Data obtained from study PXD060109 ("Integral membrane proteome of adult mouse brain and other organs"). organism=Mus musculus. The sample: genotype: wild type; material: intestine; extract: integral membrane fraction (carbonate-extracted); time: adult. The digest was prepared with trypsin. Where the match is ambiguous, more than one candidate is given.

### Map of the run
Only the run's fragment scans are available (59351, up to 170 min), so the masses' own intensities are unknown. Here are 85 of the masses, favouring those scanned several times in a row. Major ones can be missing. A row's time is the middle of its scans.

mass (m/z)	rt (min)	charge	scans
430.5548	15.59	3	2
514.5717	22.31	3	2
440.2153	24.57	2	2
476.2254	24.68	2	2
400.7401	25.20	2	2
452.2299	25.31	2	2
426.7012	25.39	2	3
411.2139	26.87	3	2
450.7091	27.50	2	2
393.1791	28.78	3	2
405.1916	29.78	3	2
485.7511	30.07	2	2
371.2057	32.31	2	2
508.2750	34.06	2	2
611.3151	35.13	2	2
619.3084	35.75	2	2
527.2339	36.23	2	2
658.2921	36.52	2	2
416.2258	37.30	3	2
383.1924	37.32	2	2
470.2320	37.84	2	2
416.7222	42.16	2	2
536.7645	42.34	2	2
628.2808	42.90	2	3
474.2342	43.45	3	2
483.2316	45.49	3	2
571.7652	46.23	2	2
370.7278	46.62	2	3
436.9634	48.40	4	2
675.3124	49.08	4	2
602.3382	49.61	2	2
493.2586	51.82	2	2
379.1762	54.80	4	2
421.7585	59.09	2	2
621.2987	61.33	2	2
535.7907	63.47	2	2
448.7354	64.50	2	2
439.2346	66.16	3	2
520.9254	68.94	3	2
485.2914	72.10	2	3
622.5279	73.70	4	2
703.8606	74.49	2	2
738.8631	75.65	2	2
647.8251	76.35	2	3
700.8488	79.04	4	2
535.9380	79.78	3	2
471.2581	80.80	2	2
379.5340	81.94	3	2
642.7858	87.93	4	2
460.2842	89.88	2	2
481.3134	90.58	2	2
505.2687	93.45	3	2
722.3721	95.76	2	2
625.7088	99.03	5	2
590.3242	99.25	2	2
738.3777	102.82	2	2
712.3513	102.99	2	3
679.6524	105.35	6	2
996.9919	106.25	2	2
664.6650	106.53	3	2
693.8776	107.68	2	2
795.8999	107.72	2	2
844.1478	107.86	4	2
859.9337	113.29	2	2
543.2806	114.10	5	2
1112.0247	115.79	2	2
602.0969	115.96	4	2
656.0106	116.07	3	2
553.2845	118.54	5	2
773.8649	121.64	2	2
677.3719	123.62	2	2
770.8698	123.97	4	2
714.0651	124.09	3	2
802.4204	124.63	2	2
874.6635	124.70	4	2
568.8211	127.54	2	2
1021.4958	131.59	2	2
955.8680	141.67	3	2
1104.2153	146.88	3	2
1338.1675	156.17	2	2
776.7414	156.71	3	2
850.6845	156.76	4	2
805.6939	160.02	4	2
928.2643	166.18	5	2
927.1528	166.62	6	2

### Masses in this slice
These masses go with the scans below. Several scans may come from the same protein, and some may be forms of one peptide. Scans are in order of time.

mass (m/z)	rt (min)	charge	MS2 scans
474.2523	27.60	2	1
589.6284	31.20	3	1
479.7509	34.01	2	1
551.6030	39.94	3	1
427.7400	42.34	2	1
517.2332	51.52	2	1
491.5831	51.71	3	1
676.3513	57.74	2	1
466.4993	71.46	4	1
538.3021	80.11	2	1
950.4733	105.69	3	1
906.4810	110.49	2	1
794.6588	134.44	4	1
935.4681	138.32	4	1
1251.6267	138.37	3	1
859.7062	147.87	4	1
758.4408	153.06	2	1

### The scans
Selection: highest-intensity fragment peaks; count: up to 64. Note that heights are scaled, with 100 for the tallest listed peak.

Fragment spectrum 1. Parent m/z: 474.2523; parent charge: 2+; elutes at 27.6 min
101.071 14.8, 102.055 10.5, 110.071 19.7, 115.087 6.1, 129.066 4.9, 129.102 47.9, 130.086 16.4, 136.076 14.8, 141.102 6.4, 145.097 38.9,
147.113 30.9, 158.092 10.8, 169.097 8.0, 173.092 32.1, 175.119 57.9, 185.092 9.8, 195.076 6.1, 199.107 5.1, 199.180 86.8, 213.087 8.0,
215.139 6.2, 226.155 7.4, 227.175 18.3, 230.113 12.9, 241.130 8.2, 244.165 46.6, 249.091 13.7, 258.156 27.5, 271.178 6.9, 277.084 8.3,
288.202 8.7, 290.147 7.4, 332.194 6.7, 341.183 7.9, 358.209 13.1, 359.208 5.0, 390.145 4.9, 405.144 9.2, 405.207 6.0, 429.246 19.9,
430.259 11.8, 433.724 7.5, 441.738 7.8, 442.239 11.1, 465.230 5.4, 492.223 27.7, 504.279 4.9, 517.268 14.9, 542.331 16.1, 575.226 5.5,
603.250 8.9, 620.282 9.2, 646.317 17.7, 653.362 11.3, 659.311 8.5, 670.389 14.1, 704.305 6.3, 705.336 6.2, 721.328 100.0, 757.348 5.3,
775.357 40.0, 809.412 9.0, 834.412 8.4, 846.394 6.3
Best hit: LITQC[Carbamidomethyl]NAK
Estimated confidence: 99%
From: Receptor-type tyrosine-protein phosphatase gamma (Ptprg, Q05909)
Identified fragments: Imm-Q at 101.071, y1-H2O at 129.102, y1-NH3 at 130.086, y1 at 147.113, a2 at 199.180, b2 at 227.175, y3 at 332.194, internal-TQC[Carbamidomethyl] at 390.145, y4 at 492.223, y5-NH3 at 603.250, y5 at 620.282, y6-NH3 at 704.305, y6 at 721.328, y7 at 834.412
Probable co-eluting peptide: M[Oxidation]EQLANPK [z=2] - y2 at 244.165, b2 at 277.084, y3 at 358.209, b3 at 405.144, y4 at 429.246, y5 at 542.331, y6 at 670.389

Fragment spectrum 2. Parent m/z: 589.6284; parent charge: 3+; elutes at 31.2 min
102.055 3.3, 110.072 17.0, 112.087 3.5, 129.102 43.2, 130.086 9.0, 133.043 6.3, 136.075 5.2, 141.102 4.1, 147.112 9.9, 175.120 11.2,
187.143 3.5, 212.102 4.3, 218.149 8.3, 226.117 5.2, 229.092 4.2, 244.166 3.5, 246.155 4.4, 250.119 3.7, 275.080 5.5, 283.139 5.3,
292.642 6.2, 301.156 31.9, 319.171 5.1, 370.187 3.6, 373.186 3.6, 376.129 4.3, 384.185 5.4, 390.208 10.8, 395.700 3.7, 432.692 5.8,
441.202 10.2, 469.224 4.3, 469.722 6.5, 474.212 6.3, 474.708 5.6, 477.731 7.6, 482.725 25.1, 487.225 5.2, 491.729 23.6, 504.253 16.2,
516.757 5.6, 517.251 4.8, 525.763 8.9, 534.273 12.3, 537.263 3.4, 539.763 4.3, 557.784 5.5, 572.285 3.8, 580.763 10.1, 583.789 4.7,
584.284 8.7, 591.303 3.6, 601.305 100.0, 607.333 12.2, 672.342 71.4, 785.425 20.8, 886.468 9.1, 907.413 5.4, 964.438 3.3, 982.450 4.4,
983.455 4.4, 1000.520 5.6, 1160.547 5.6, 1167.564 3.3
Best hit: KNNIHC[Carbamidomethyl]NTIAPNAGSR
Estimated confidence: 99%
From: Peroxisomal multifunctional enzyme type 2 (Hsd17b4, P51660)
Identified fragments: Imm-H at 110.072, Imm-R-NH3 at 112.087, Imm-C(cam) at 133.043, y1 at 175.120, internal-PN at 212.102, b2-NH3 at 226.117, internal-NN at 229.092, internal-C[Carbamidomethyl]N at 275.080, internal-APN at 283.139, y6-NH3++ at 292.642, y6++ at 301.156, y3 at 319.171, y4-NH3 at 373.186, internal-C[Carbamidomethyl]NT at 376.129, b6++ at 384.185, y4 at 390.208, b7-NH3++ at 432.692, b7++ at 441.202, b8-H2O++ at 482.725, y5-NH3 at 487.225, b8++ at 491.729, y5 at 504.253, b9-NH3++ at 539.763, b10++ at 583.789, y6-NH3 at 584.284, y6 at 601.305, b5 at 607.333, y7 at 672.342, y8 at 785.425, y9 at 886.468, b8-H2O at 964.438, b8 at 982.450, b8 M+1 at 983.455, y10 at 1000.520, y11 at 1160.547

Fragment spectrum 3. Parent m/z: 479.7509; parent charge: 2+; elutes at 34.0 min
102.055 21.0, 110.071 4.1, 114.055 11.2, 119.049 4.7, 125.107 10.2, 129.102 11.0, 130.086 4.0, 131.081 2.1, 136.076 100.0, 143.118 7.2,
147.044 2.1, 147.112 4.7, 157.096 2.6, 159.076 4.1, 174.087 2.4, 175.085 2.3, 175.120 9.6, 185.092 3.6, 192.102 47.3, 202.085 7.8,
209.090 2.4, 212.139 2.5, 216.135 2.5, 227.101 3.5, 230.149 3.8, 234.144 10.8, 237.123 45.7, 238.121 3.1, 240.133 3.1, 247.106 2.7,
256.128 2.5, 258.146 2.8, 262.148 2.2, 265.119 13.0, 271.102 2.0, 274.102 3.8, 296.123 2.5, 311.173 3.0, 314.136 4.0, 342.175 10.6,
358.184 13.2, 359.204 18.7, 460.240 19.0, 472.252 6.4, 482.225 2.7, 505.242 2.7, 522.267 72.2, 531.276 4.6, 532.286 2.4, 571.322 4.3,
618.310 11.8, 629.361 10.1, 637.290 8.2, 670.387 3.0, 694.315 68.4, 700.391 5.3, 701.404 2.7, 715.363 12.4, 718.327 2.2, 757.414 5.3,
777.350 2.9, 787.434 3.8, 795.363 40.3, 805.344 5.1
Best hit: NSSVVPAER
Estimated confidence: 90%
From: Receptor-type tyrosine-protein phosphatase gamma (Ptprg, Q05909)
Identified fragments: Imm-E at 102.055, a2 at 174.087, y1 at 175.120, b2 at 202.085, b3-H2O at 271.102, y4 at 472.252, y5 at 571.322, y6 at 670.387, y7 at 757.414
Probable co-eluting peptide: YTGDYPSR [z=2] - b2 at 265.119, y3 at 359.204, y4 at 522.267, y6 at 694.315, y7 at 795.363

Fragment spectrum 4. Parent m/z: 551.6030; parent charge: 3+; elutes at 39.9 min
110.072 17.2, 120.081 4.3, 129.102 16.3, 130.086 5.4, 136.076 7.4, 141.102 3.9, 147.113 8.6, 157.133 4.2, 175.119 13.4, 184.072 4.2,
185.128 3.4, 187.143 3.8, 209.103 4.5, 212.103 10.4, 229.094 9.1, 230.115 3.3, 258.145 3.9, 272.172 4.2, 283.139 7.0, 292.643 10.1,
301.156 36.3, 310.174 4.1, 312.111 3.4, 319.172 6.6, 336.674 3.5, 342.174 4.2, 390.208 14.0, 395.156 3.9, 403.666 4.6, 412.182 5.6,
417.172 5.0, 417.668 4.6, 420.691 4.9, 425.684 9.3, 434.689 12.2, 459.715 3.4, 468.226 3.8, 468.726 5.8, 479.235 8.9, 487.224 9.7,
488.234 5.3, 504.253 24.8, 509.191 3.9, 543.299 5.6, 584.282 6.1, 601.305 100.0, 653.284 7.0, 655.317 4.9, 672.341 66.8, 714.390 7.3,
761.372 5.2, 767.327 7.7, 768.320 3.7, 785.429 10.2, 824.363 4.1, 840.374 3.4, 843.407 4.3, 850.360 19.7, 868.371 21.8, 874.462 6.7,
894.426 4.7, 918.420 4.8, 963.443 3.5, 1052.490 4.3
Relative to scan 2, the neutral mass is about 114.08 Da lighter. The peaks in common include scan 2's y1, y3, y4, y5, y6, y6++, y7 and y8. Moved by the same mass, divided by the ion's charge: scan 2's b8 to 868.371 (b7 here), b8++ to 434.689 (b7++ here).
Best hit: NNIHC[Propionamide]NTIAPNAGSR
Estimated confidence: 90%
From: Peroxisomal multifunctional enzyme type 2 (Hsd17b4, P51660)
Identified fragments: Imm-H at 110.072, internal-IA-CO at 157.133, y1 at 175.119, internal-IA at 185.128, internal-PN at 212.103, b2 at 229.094, internal-APN at 283.139, y6-NH3++ at 292.643, y6++ at 301.156, internal-HC[Propionamide] at 312.111, y3 at 319.172, y7++ at 336.674, b3 at 342.174, y4 at 390.208, b7-H2O++ at 425.684, b7++ at 434.689, b4 at 479.235, y5-NH3 at 487.224, y5 at 504.253, y6-NH3 at 584.282, y6 at 601.305, b5 at 653.284, y7-NH3 at 655.317, y7 at 672.341, y14-NH3++ at 761.372, b6 at 767.327, y8 at 785.429, a7 at 840.374, b7-H2O at 850.360, b7 at 868.371, b8-H2O at 963.443, b9 at 1052.490

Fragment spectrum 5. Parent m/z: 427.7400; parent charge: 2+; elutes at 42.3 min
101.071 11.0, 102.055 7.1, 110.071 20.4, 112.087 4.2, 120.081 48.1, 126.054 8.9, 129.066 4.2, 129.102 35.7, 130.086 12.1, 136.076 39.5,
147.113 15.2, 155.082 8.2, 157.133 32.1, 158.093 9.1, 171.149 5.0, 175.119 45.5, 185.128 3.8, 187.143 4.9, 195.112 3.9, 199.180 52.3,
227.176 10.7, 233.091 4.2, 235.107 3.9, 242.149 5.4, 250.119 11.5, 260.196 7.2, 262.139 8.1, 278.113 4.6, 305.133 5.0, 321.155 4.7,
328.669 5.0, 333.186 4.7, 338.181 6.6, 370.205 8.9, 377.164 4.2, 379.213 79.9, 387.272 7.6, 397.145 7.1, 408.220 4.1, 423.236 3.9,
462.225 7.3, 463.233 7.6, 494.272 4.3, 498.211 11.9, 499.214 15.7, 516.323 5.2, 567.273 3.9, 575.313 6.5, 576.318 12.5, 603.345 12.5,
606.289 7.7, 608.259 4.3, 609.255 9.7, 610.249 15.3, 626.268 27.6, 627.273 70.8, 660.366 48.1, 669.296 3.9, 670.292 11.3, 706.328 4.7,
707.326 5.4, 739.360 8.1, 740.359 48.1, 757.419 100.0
Best hit: PPGSEVLR
Estimated confidence: 99%
From: Serum paraoxonase/lactonase 3 (Pon3, Q62087) (or a close relative)
Identified fragments: Imm-E at 102.055, Imm-R-NH3 at 112.087, y1-NH3 at 158.093, y1 at 175.119, b2 at 195.112, b4-H2O at 321.155, y7-H2O++ at 370.205, y7++ at 379.213, y3 at 387.272, b6 at 567.273, y5 at 603.345, y6 at 660.366, y7 at 757.419

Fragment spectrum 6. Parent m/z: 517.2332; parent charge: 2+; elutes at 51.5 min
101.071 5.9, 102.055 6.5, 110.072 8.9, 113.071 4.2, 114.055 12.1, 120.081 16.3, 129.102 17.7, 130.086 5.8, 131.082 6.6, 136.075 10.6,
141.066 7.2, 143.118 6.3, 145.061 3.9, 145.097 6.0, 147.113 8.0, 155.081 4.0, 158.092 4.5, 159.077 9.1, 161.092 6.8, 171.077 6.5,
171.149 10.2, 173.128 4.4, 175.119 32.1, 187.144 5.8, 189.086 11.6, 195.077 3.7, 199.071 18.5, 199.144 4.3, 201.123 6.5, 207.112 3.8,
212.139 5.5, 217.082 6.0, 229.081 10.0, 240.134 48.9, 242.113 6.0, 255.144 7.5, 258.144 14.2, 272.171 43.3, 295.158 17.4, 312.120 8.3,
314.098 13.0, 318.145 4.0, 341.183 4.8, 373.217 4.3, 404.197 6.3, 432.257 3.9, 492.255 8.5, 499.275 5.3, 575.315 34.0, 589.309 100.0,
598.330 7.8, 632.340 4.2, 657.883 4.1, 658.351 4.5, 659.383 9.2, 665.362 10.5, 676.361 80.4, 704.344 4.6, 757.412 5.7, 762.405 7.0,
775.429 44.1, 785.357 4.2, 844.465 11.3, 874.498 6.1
Best hit: [Acetyl]-ADTDPGYPR
Estimated confidence: 99%
From: Protein lifeguard 4 (Tmbim4, Q9DA39)
Identified fragments: b1 at 114.055, Imm-Y at 136.075, y1-NH3 at 158.092, y1 at 175.119, b2 at 229.081, y2-NH3 at 255.144, y2 at 272.171, y5++ at 295.158, b3-H2O at 312.120, internal-PGY at 318.145, y4 at 492.255, y5 at 589.309

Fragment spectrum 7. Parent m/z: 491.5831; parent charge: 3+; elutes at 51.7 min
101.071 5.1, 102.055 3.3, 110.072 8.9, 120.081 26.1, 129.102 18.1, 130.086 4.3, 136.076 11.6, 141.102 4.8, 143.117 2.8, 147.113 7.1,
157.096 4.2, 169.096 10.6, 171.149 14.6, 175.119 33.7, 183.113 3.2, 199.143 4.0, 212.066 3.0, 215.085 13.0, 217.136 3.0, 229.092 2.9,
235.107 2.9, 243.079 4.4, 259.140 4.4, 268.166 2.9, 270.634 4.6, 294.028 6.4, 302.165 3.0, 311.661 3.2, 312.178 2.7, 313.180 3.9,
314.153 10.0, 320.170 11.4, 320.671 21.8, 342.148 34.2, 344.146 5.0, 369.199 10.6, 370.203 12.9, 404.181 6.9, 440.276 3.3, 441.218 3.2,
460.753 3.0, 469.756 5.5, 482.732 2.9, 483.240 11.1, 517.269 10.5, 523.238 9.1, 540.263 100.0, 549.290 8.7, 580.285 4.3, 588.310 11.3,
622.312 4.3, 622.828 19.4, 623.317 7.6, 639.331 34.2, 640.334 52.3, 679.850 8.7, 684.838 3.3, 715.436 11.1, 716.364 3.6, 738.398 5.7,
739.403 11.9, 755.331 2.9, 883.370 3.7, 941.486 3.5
Best hit: NNFRPQQALNDR
Estimated confidence: 99%
From: Receptor-type tyrosine-protein phosphatase gamma (Ptprg, Q05909)
Identified fragments: Imm-Q at 101.071, Imm-F at 120.081, y1 at 175.119, b2-NH3 at 212.066, b2 at 229.092, y4++ at 259.140, y3 at 404.181, y4 at 517.269, y9++ at 549.290, y5 at 588.310, y10++ at 622.828, y11++ at 679.850, y6 at 716.364, y8 at 941.486

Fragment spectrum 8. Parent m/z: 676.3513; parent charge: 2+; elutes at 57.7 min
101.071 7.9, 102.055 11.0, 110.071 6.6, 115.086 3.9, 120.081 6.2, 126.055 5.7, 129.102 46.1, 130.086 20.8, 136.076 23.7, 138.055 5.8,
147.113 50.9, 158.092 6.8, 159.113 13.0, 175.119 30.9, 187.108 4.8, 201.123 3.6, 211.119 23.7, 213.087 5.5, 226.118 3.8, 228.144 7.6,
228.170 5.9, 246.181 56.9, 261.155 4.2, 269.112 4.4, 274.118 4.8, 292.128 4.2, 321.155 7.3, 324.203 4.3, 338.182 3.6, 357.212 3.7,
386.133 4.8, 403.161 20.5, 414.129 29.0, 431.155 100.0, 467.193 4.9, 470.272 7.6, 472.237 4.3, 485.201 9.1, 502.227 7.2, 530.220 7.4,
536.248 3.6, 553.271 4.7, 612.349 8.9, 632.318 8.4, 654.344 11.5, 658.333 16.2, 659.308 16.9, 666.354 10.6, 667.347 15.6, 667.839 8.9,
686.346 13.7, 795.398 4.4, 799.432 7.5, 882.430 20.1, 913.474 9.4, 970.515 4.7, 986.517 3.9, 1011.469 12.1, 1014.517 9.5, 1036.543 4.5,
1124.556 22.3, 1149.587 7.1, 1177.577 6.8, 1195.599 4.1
Best hit: no confident match

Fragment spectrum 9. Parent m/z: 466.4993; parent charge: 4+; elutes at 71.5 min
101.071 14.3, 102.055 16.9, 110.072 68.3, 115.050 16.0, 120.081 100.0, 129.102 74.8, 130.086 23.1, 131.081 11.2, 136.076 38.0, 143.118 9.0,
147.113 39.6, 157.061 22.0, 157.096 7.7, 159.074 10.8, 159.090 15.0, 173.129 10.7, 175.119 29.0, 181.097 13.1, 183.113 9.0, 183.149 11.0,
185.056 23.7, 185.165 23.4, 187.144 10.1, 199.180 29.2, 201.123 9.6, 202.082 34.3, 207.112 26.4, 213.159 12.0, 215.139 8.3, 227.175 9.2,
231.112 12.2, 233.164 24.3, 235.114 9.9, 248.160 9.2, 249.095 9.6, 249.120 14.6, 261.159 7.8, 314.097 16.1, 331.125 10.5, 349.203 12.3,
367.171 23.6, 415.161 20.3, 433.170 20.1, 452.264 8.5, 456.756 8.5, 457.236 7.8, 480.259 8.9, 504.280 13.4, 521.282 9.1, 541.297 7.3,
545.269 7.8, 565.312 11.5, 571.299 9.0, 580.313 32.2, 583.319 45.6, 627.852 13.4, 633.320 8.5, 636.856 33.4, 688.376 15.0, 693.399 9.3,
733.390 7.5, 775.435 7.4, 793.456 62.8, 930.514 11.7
Best hit: SNEFIITQHPLPHTTK
Estimated confidence: 99%
From: Receptor-type tyrosine-protein phosphatase gamma (Ptprg, Q05909)
Identified fragments: Imm-Q at 101.071, Imm-E at 102.055, Imm-H at 110.072, Imm-F at 120.081, y1-H2O at 129.102, y1-NH3 at 130.086, y1 at 147.113, b2-NH3 at 185.056, internal-IT-CO at 187.144, internal-II-CO at 199.180, b2 at 202.082, internal-IT at 215.139, internal-II at 227.175, internal-FI-CO at 233.164, y2 at 248.160, internal-FI at 261.159, b3-NH3 at 314.097, b3 at 331.125, internal-TQH at 367.171, y8-H2O++ at 456.756, internal-ITQH at 480.259, y9-NH3++ at 521.282, y5-H2O at 565.312, y10++ at 580.313, y5 at 583.319, y11-H2O++ at 627.852, y11++ at 636.856, y12++ at 693.399, y7 at 793.456, y8 at 930.514

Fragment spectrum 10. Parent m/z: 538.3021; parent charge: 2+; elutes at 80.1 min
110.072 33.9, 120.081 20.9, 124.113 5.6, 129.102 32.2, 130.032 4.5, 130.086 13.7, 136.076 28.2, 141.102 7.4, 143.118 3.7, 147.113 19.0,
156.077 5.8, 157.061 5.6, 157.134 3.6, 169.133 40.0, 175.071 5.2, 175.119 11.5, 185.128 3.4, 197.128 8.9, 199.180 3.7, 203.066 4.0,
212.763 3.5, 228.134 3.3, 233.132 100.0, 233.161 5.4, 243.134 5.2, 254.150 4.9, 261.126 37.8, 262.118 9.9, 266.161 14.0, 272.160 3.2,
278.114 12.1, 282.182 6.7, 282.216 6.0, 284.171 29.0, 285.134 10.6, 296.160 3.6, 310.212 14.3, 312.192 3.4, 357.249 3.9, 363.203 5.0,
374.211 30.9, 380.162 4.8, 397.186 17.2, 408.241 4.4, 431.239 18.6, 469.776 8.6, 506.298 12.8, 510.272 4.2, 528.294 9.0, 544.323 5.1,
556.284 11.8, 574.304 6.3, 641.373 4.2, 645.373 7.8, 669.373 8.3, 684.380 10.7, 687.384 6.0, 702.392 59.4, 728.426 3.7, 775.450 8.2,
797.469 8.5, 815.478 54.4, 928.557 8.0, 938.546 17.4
Best hit: M[Oxidation]LIGTIFHK
Estimated confidence: 99%
From: Serum paraoxonase/lactonase 3 (Pon3, Q62087)
Identified fragments: Imm-H at 110.072, Imm-F at 120.081, y1-H2O at 129.102, y1-NH3 at 130.086, y1 at 147.113, b2-CH4SO at 197.128, a2 at 233.132, internal-IGT-H2O at 254.150, b2 at 261.126, y2-H2O at 266.161, internal-IGT at 272.160, y2 at 284.171, internal-FH at 285.134, b3-CH4SO at 310.212, b3 at 374.211, y7++ at 408.241, y4 at 544.323, b6 at 645.373, y6-H2O at 684.380, y6 at 702.392, y7-H2O at 797.469, y7 at 815.478, y8 at 928.557

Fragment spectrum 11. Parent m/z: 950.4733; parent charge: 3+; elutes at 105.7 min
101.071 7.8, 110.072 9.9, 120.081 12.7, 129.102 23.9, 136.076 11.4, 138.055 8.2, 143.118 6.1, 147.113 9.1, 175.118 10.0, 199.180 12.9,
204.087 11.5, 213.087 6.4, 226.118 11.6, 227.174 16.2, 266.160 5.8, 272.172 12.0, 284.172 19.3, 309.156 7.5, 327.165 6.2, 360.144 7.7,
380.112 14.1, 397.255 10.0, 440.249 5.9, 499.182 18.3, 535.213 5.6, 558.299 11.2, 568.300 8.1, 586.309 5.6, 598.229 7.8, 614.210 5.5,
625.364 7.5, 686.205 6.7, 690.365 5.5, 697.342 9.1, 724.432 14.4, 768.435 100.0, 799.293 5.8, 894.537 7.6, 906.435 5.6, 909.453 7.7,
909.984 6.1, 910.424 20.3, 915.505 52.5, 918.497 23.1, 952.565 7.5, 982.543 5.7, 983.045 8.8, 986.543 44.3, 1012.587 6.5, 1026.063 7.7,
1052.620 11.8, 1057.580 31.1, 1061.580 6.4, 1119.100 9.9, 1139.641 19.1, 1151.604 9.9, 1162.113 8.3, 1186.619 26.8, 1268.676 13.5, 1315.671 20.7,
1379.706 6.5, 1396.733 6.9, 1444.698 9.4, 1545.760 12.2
Best hit: IC[Trioxidation]DFSNASKPQTIQESTGGIVEVLHK
Estimated confidence: 85%
From: Peroxisomal multifunctional enzyme type 2 (Hsd17b4, P51660)
Identified fragments: Imm-Q at 101.071, Imm-H at 110.072, Imm-F at 120.081, y1-H2O at 129.102, y1 at 147.113, y2-H2O at 266.160, y2 at 284.172, internal-PQT-H2O at 309.156, internal-PQT at 327.165, b3 at 380.112, y3 at 397.255, internal-PQTI at 440.249, b5 at 614.210, y5 at 625.364, y13-NH3++ at 690.365, y6 at 724.432, b7 at 799.293, y8 at 894.537, y17-NH3++ at 909.984, y17++ at 918.497, y18++ at 982.543, y18++ M+1 at 983.045, y19++ at 1026.063, y10 at 1052.620, y20++ at 1061.580, y11 at 1139.641, y22++ at 1162.113, y12 at 1268.676, y13-NH3 at 1379.706, y13 at 1396.733

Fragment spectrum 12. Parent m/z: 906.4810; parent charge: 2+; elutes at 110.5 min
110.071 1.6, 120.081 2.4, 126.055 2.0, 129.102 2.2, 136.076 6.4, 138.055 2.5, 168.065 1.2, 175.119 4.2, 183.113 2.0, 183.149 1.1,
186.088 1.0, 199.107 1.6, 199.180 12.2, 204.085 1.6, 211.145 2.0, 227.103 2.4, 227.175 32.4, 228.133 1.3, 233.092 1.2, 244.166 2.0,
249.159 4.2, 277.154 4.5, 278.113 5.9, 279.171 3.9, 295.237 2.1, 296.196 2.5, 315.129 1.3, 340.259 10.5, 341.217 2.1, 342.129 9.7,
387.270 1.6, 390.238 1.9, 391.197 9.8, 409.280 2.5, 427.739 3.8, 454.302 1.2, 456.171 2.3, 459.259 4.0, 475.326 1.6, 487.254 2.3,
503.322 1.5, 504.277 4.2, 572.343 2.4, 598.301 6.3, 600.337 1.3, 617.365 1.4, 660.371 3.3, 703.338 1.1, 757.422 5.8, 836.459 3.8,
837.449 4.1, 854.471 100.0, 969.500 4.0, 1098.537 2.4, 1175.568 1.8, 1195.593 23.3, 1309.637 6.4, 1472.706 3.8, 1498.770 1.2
Compared with scan 5, the neutral mass is about 957.48 Da heavier. Recurring here: scan 5's y1, y3, y6 and y7.
Best hit: LLIYNPEDPPGSEVLR
Estimated confidence: 99%
From: Serum paraoxonase/lactonase 3 (Pon3, Q62087)
Identified fragments: Imm-Y at 136.076, y1 at 175.119, internal-PE-CO at 199.107, a2 at 199.180, internal-PE at 227.103, b2 at 227.175, internal-IY-CO at 249.159, internal-IY at 277.154, internal-YN at 278.113, b3 at 340.259, internal-PED at 342.129, y3 at 387.270, internal-LIY at 390.238, internal-IYN at 391.197, y8++ at 427.739, internal-NPED at 456.171, a4 at 475.326, b4 at 503.322, internal-LIYN at 504.277, y11++ at 598.301, b5-NH3 at 600.337, b5 at 617.365, y6 at 660.371, y7 at 757.422, y8-H2O at 836.459, y8-NH3 at 837.449, y8 at 854.471, y9 at 969.500, y10 at 1098.537, y11 at 1195.593, y12 at 1309.637, y13 at 1472.706

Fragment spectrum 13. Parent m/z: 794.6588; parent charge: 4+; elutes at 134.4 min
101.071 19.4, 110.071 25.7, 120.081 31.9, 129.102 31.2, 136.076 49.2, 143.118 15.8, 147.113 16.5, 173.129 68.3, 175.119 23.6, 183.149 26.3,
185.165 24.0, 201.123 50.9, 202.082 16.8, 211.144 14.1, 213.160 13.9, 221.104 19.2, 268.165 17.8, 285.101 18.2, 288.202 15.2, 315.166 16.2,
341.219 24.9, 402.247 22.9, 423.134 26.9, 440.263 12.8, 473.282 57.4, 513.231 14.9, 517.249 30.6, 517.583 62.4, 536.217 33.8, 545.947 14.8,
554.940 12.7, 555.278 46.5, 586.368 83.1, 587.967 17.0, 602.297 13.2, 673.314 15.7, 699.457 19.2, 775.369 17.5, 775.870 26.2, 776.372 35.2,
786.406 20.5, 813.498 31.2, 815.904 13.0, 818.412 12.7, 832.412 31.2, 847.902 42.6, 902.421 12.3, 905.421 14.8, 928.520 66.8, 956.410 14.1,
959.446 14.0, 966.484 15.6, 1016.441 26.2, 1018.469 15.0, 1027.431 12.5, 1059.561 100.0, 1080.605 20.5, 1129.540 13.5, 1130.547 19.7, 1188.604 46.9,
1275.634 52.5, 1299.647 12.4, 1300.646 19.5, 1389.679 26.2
Best hit: VIQLGTLVDNLTVDPATGDILAGC[Carbamidomethyl]HPNPM[Oxidation]K
Estimated confidence: 90%
From: Serum paraoxonase/lactonase 3 (Pon3, Q62087)
Identified fragments: Imm-Q at 101.071, Imm-H at 110.071, y1-H2O at 129.102, y1 at 147.113, a2 at 185.165, b2 at 213.160, b3 at 341.219, y5 at 602.297, y16-CH4SO++ at 815.904, y16++ at 847.902, y17++ at 905.421, y8 at 956.410

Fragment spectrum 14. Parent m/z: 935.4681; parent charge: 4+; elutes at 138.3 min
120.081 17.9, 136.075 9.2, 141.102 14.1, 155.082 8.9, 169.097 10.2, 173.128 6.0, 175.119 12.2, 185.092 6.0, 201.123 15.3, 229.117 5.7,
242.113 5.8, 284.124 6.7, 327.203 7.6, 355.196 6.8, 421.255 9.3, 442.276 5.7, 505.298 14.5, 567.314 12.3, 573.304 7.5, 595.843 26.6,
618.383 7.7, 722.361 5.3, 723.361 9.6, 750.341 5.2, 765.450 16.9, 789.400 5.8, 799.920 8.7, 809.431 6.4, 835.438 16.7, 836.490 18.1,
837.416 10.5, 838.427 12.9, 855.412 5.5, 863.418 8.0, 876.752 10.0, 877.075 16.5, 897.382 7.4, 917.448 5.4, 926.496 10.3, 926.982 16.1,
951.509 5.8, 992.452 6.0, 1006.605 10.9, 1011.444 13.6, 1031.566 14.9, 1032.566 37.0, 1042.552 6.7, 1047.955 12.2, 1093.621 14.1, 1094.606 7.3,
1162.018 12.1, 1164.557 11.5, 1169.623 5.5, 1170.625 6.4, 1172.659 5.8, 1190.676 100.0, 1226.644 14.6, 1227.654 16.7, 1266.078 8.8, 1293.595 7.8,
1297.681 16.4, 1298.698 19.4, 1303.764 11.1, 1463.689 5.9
Best hit: ATEPQNC[Carbamidomethyl]HLIEGLENGSEDIDILPSGLAFISTGLK
Estimated confidence: 90%
From: Serum paraoxonase/lactonase 3 (Pon3, Q62087)
Identified fragments: Imm-F at 120.081, b2-H2O at 155.082, internal-PS at 185.092, y4-NH3++ at 201.123, internal-DI at 229.117, internal-PSG at 242.113, b3-H2O at 284.124, internal-LPSG at 355.196, y5 at 505.298, internal-PSGLAF at 573.304, y12++ at 595.843, y6 at 618.383, y7 at 765.450, y8 at 836.490, y10 at 1006.605, b19++ at 1047.955, y11 at 1093.621, b21++ at 1162.018, b10 at 1164.557, y12-H2O at 1172.659, y12 at 1190.676, b23-H2O++ at 1266.078, b11 at 1293.595, y13 at 1303.764, b13 at 1463.689

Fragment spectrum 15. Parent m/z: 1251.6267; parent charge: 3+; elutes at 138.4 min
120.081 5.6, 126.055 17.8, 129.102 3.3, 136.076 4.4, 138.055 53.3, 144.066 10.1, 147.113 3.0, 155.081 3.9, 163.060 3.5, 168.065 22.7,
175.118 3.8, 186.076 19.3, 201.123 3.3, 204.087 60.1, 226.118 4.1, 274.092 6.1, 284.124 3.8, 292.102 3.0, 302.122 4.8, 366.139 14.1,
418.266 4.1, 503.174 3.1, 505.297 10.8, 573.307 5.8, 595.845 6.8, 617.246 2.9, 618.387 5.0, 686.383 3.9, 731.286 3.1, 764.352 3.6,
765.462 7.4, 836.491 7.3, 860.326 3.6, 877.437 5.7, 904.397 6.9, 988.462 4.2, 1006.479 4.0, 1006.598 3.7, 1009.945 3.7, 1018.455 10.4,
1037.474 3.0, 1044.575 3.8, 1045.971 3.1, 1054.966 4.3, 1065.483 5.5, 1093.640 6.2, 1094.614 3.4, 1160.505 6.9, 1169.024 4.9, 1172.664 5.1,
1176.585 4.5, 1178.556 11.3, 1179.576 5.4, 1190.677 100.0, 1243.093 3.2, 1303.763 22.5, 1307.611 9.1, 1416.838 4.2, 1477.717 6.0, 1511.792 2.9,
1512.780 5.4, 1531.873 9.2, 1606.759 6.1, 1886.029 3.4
Best hit: ATE[Methyl]PQNC[Carbamidomethyl]HLIEGLENGSEDIDILPSGLAFISTGLK
Estimated confidence: 40%
From: Serum paraoxonase/lactonase 3 (Pon3, Q62087), if the peptide is right
Identified fragments: Imm-F at 120.081, y1-H2O at 129.102, y1 at 147.113, b2-H2O at 155.081, y4-NH3++ at 201.123, internal-PQ at 226.118, y4 at 418.266, y5 at 505.297, internal-PSGLAF at 573.307, y12++ at 595.845, y6 at 618.387, y7 at 765.462, y8 at 836.491, b18-H2O++ at 988.462, y10 at 1006.598, b19-H2O++ at 1045.971, b19++ at 1054.966, b9 at 1065.483, y11 at 1093.640, b21-NH3++ at 1160.505, b21++ at 1169.024, y12-H2O at 1172.664, b10 at 1178.556, y12 at 1190.677, y13 at 1303.763, b11 at 1307.611, y14 at 1416.838, b13 at 1477.717, y15 at 1531.873, b14 at 1606.759

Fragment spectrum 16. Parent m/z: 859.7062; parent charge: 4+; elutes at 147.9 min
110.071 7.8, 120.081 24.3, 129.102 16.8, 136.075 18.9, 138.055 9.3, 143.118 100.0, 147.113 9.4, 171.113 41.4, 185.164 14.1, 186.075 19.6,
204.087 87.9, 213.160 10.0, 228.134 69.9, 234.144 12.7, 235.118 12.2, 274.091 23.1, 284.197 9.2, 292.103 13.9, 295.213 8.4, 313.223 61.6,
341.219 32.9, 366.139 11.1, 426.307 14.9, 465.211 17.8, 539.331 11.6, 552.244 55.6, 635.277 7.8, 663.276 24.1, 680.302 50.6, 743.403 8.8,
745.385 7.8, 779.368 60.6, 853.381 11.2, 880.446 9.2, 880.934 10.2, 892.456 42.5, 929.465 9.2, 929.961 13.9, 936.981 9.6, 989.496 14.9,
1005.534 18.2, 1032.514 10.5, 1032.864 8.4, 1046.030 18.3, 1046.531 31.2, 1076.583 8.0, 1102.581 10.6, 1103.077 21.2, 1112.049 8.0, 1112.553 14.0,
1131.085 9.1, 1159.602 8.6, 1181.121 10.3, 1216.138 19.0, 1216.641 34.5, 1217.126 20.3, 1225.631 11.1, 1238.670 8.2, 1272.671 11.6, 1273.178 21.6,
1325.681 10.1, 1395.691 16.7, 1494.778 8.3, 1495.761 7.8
Best hit: GLGILTTMTVLLHEVPHEVGDFAILVQSGC[Propionamide]SK
Estimated confidence: 75%
From: Zinc transporter SLC39A7 (Slc39a7, Q31125), if the peptide is right
Identified fragments: Imm-H at 110.071, Imm-F at 120.081, y1-H2O at 129.102, a2 at 143.118, y1 at 147.113, b2 at 171.113, internal-VL-CO at 185.164, internal-VL at 213.160, b3 at 228.134, y2 at 234.144, internal-PH at 235.118, internal-LGI at 284.197, a4 at 313.223, b4 at 341.219, y4 at 465.211, y5 at 552.244, internal-PHEVGD at 635.277, y6-NH3 at 663.276, y6 at 680.302, y7 at 779.368, y16++ at 880.934, y8 at 892.456, y17++ at 929.465, y17++ M+1 at 929.961, y9 at 1005.534, y10 at 1076.583, y20++ at 1112.049, y20++ M+1 at 1112.553, b23++ at 1216.138, b23++ M+1 at 1216.641, b24++ at 1272.671, b24++ M+1 at 1273.178, y13 at 1395.691, y14 at 1494.778

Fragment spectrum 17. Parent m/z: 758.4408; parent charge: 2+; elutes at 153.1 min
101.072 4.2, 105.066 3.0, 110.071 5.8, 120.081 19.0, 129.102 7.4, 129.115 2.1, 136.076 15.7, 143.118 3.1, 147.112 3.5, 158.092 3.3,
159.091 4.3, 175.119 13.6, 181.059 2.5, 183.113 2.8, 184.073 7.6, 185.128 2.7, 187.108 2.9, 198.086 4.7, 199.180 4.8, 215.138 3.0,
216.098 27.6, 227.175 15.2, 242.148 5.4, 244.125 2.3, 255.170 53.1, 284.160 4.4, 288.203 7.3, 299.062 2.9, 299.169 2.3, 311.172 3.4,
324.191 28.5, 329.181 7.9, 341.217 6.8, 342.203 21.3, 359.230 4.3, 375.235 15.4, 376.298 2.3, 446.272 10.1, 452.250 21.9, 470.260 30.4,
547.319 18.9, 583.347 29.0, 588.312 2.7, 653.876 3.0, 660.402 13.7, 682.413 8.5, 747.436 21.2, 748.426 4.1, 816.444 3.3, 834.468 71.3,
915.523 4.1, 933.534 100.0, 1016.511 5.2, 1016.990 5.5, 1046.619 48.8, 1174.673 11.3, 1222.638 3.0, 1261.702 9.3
Best hit: [Formyl]-LISQIVSSITASLR
Estimated confidence: 85%
From: Tubulin alpha-1C chain (Tuba1c, P68373) (or a close relative)
Identified fragments: Imm-Q at 101.072, Imm-R at 129.115, y1-NH3 at 158.092, y1 at 175.119, internal-VS at 187.108, internal-SQ-H2O at 198.086, internal-IT at 215.138, internal-SQ at 216.098, a2 at 227.175, internal-QI at 242.148, b2 at 255.170, y2 at 288.203, internal-ISQ-H2O at 311.172, b3-H2O at 324.191, internal-ISQ at 329.181, internal-QIV at 341.217, b3 at 342.203, y3 at 375.235, y4 at 446.272, b4-H2O at 452.250, b4 at 470.260, y5 at 547.319, b5 at 583.347, y6 at 660.402, b6 at 682.413, y7 at 747.436, y8 at 834.468, y9-H2O at 915.523, y9 at 933.534, y10 at 1046.619, y11 at 1174.673, y12 at 1261.702

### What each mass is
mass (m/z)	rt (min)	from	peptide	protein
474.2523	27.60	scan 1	LITQC[Carbamidomethyl]NAK	Ptprg
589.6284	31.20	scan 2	KNNIHC[Carbamidomethyl]NTIAPNAGSR	Hsd17b4
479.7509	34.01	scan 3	NSSVVPAER	Ptprg
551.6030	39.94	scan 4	NNIHC[Propionamide]NTIAPNAGSR	Hsd17b4
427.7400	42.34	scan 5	PPGSEVLR	Pon3 (or a close relative)
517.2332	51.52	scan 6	[Acetyl]-ADTDPGYPR	Tmbim4
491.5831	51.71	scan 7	NNFRPQQALNDR	Ptprg
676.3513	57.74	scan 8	unknown	-
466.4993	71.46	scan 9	SNEFIITQHPLPHTTK	Ptprg
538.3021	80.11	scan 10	M[Oxidation]LIGTIFHK	Pon3
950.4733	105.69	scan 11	IC[Trioxidation]DFSNASKPQTIQESTGGIVEVLHK	Hsd17b4
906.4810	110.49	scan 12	LLIYNPEDPPGSEVLR	Pon3
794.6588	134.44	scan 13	VIQLGTLVDNLTVDPATGDILAGC[Carbamidomethyl]HPNPM[Oxidation]K	Pon3
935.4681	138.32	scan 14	ATEPQNC[Carbamidomethyl]HLIEGLENGSEDIDILPSGLAFISTGLK	Pon3
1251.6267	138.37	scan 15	ATE[Methyl]PQNC[Carbamidomethyl]HLIEGLENGSEDIDILPSGLAFISTGLK (only a guess)	Pon3, if the peptide is right
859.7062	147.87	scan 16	GLGILTTMTVLLHEVPHEVGDFAILVQSGC[Propionamide]SK (uncertain)	Slc39a7, if the peptide is right
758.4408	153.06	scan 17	[Formyl]-LISQIVSSITASLR	Tuba1c (or a close relative)

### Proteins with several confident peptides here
- Scans 1, 3, 7 and 9: 4 peptides of Receptor-type tyrosine-protein phosphatase gamma (Ptprg, Q05909). These scans cover residues 304-315, 1153-1160, 1178-1186 and 1214-1229 of its 1442 residues.
- Scans 2, 4 and 11: 3 peptides of Peroxisomal multifunctional enzyme type 2 (Hsd17b4, P51660). These scans cover residues 184-199 and 276-301 of its 735 residues.
- Scans 5, 10, 12, 13 and 14: 5 peptides of Serum paraoxonase/lactonase 3 (Pon3, Q62087). These scans cover residues 36-70, 260-305 and 340-348 of its 354 residues. 1 of the peptides could also come from a close relative. Scan 15 may belong here too.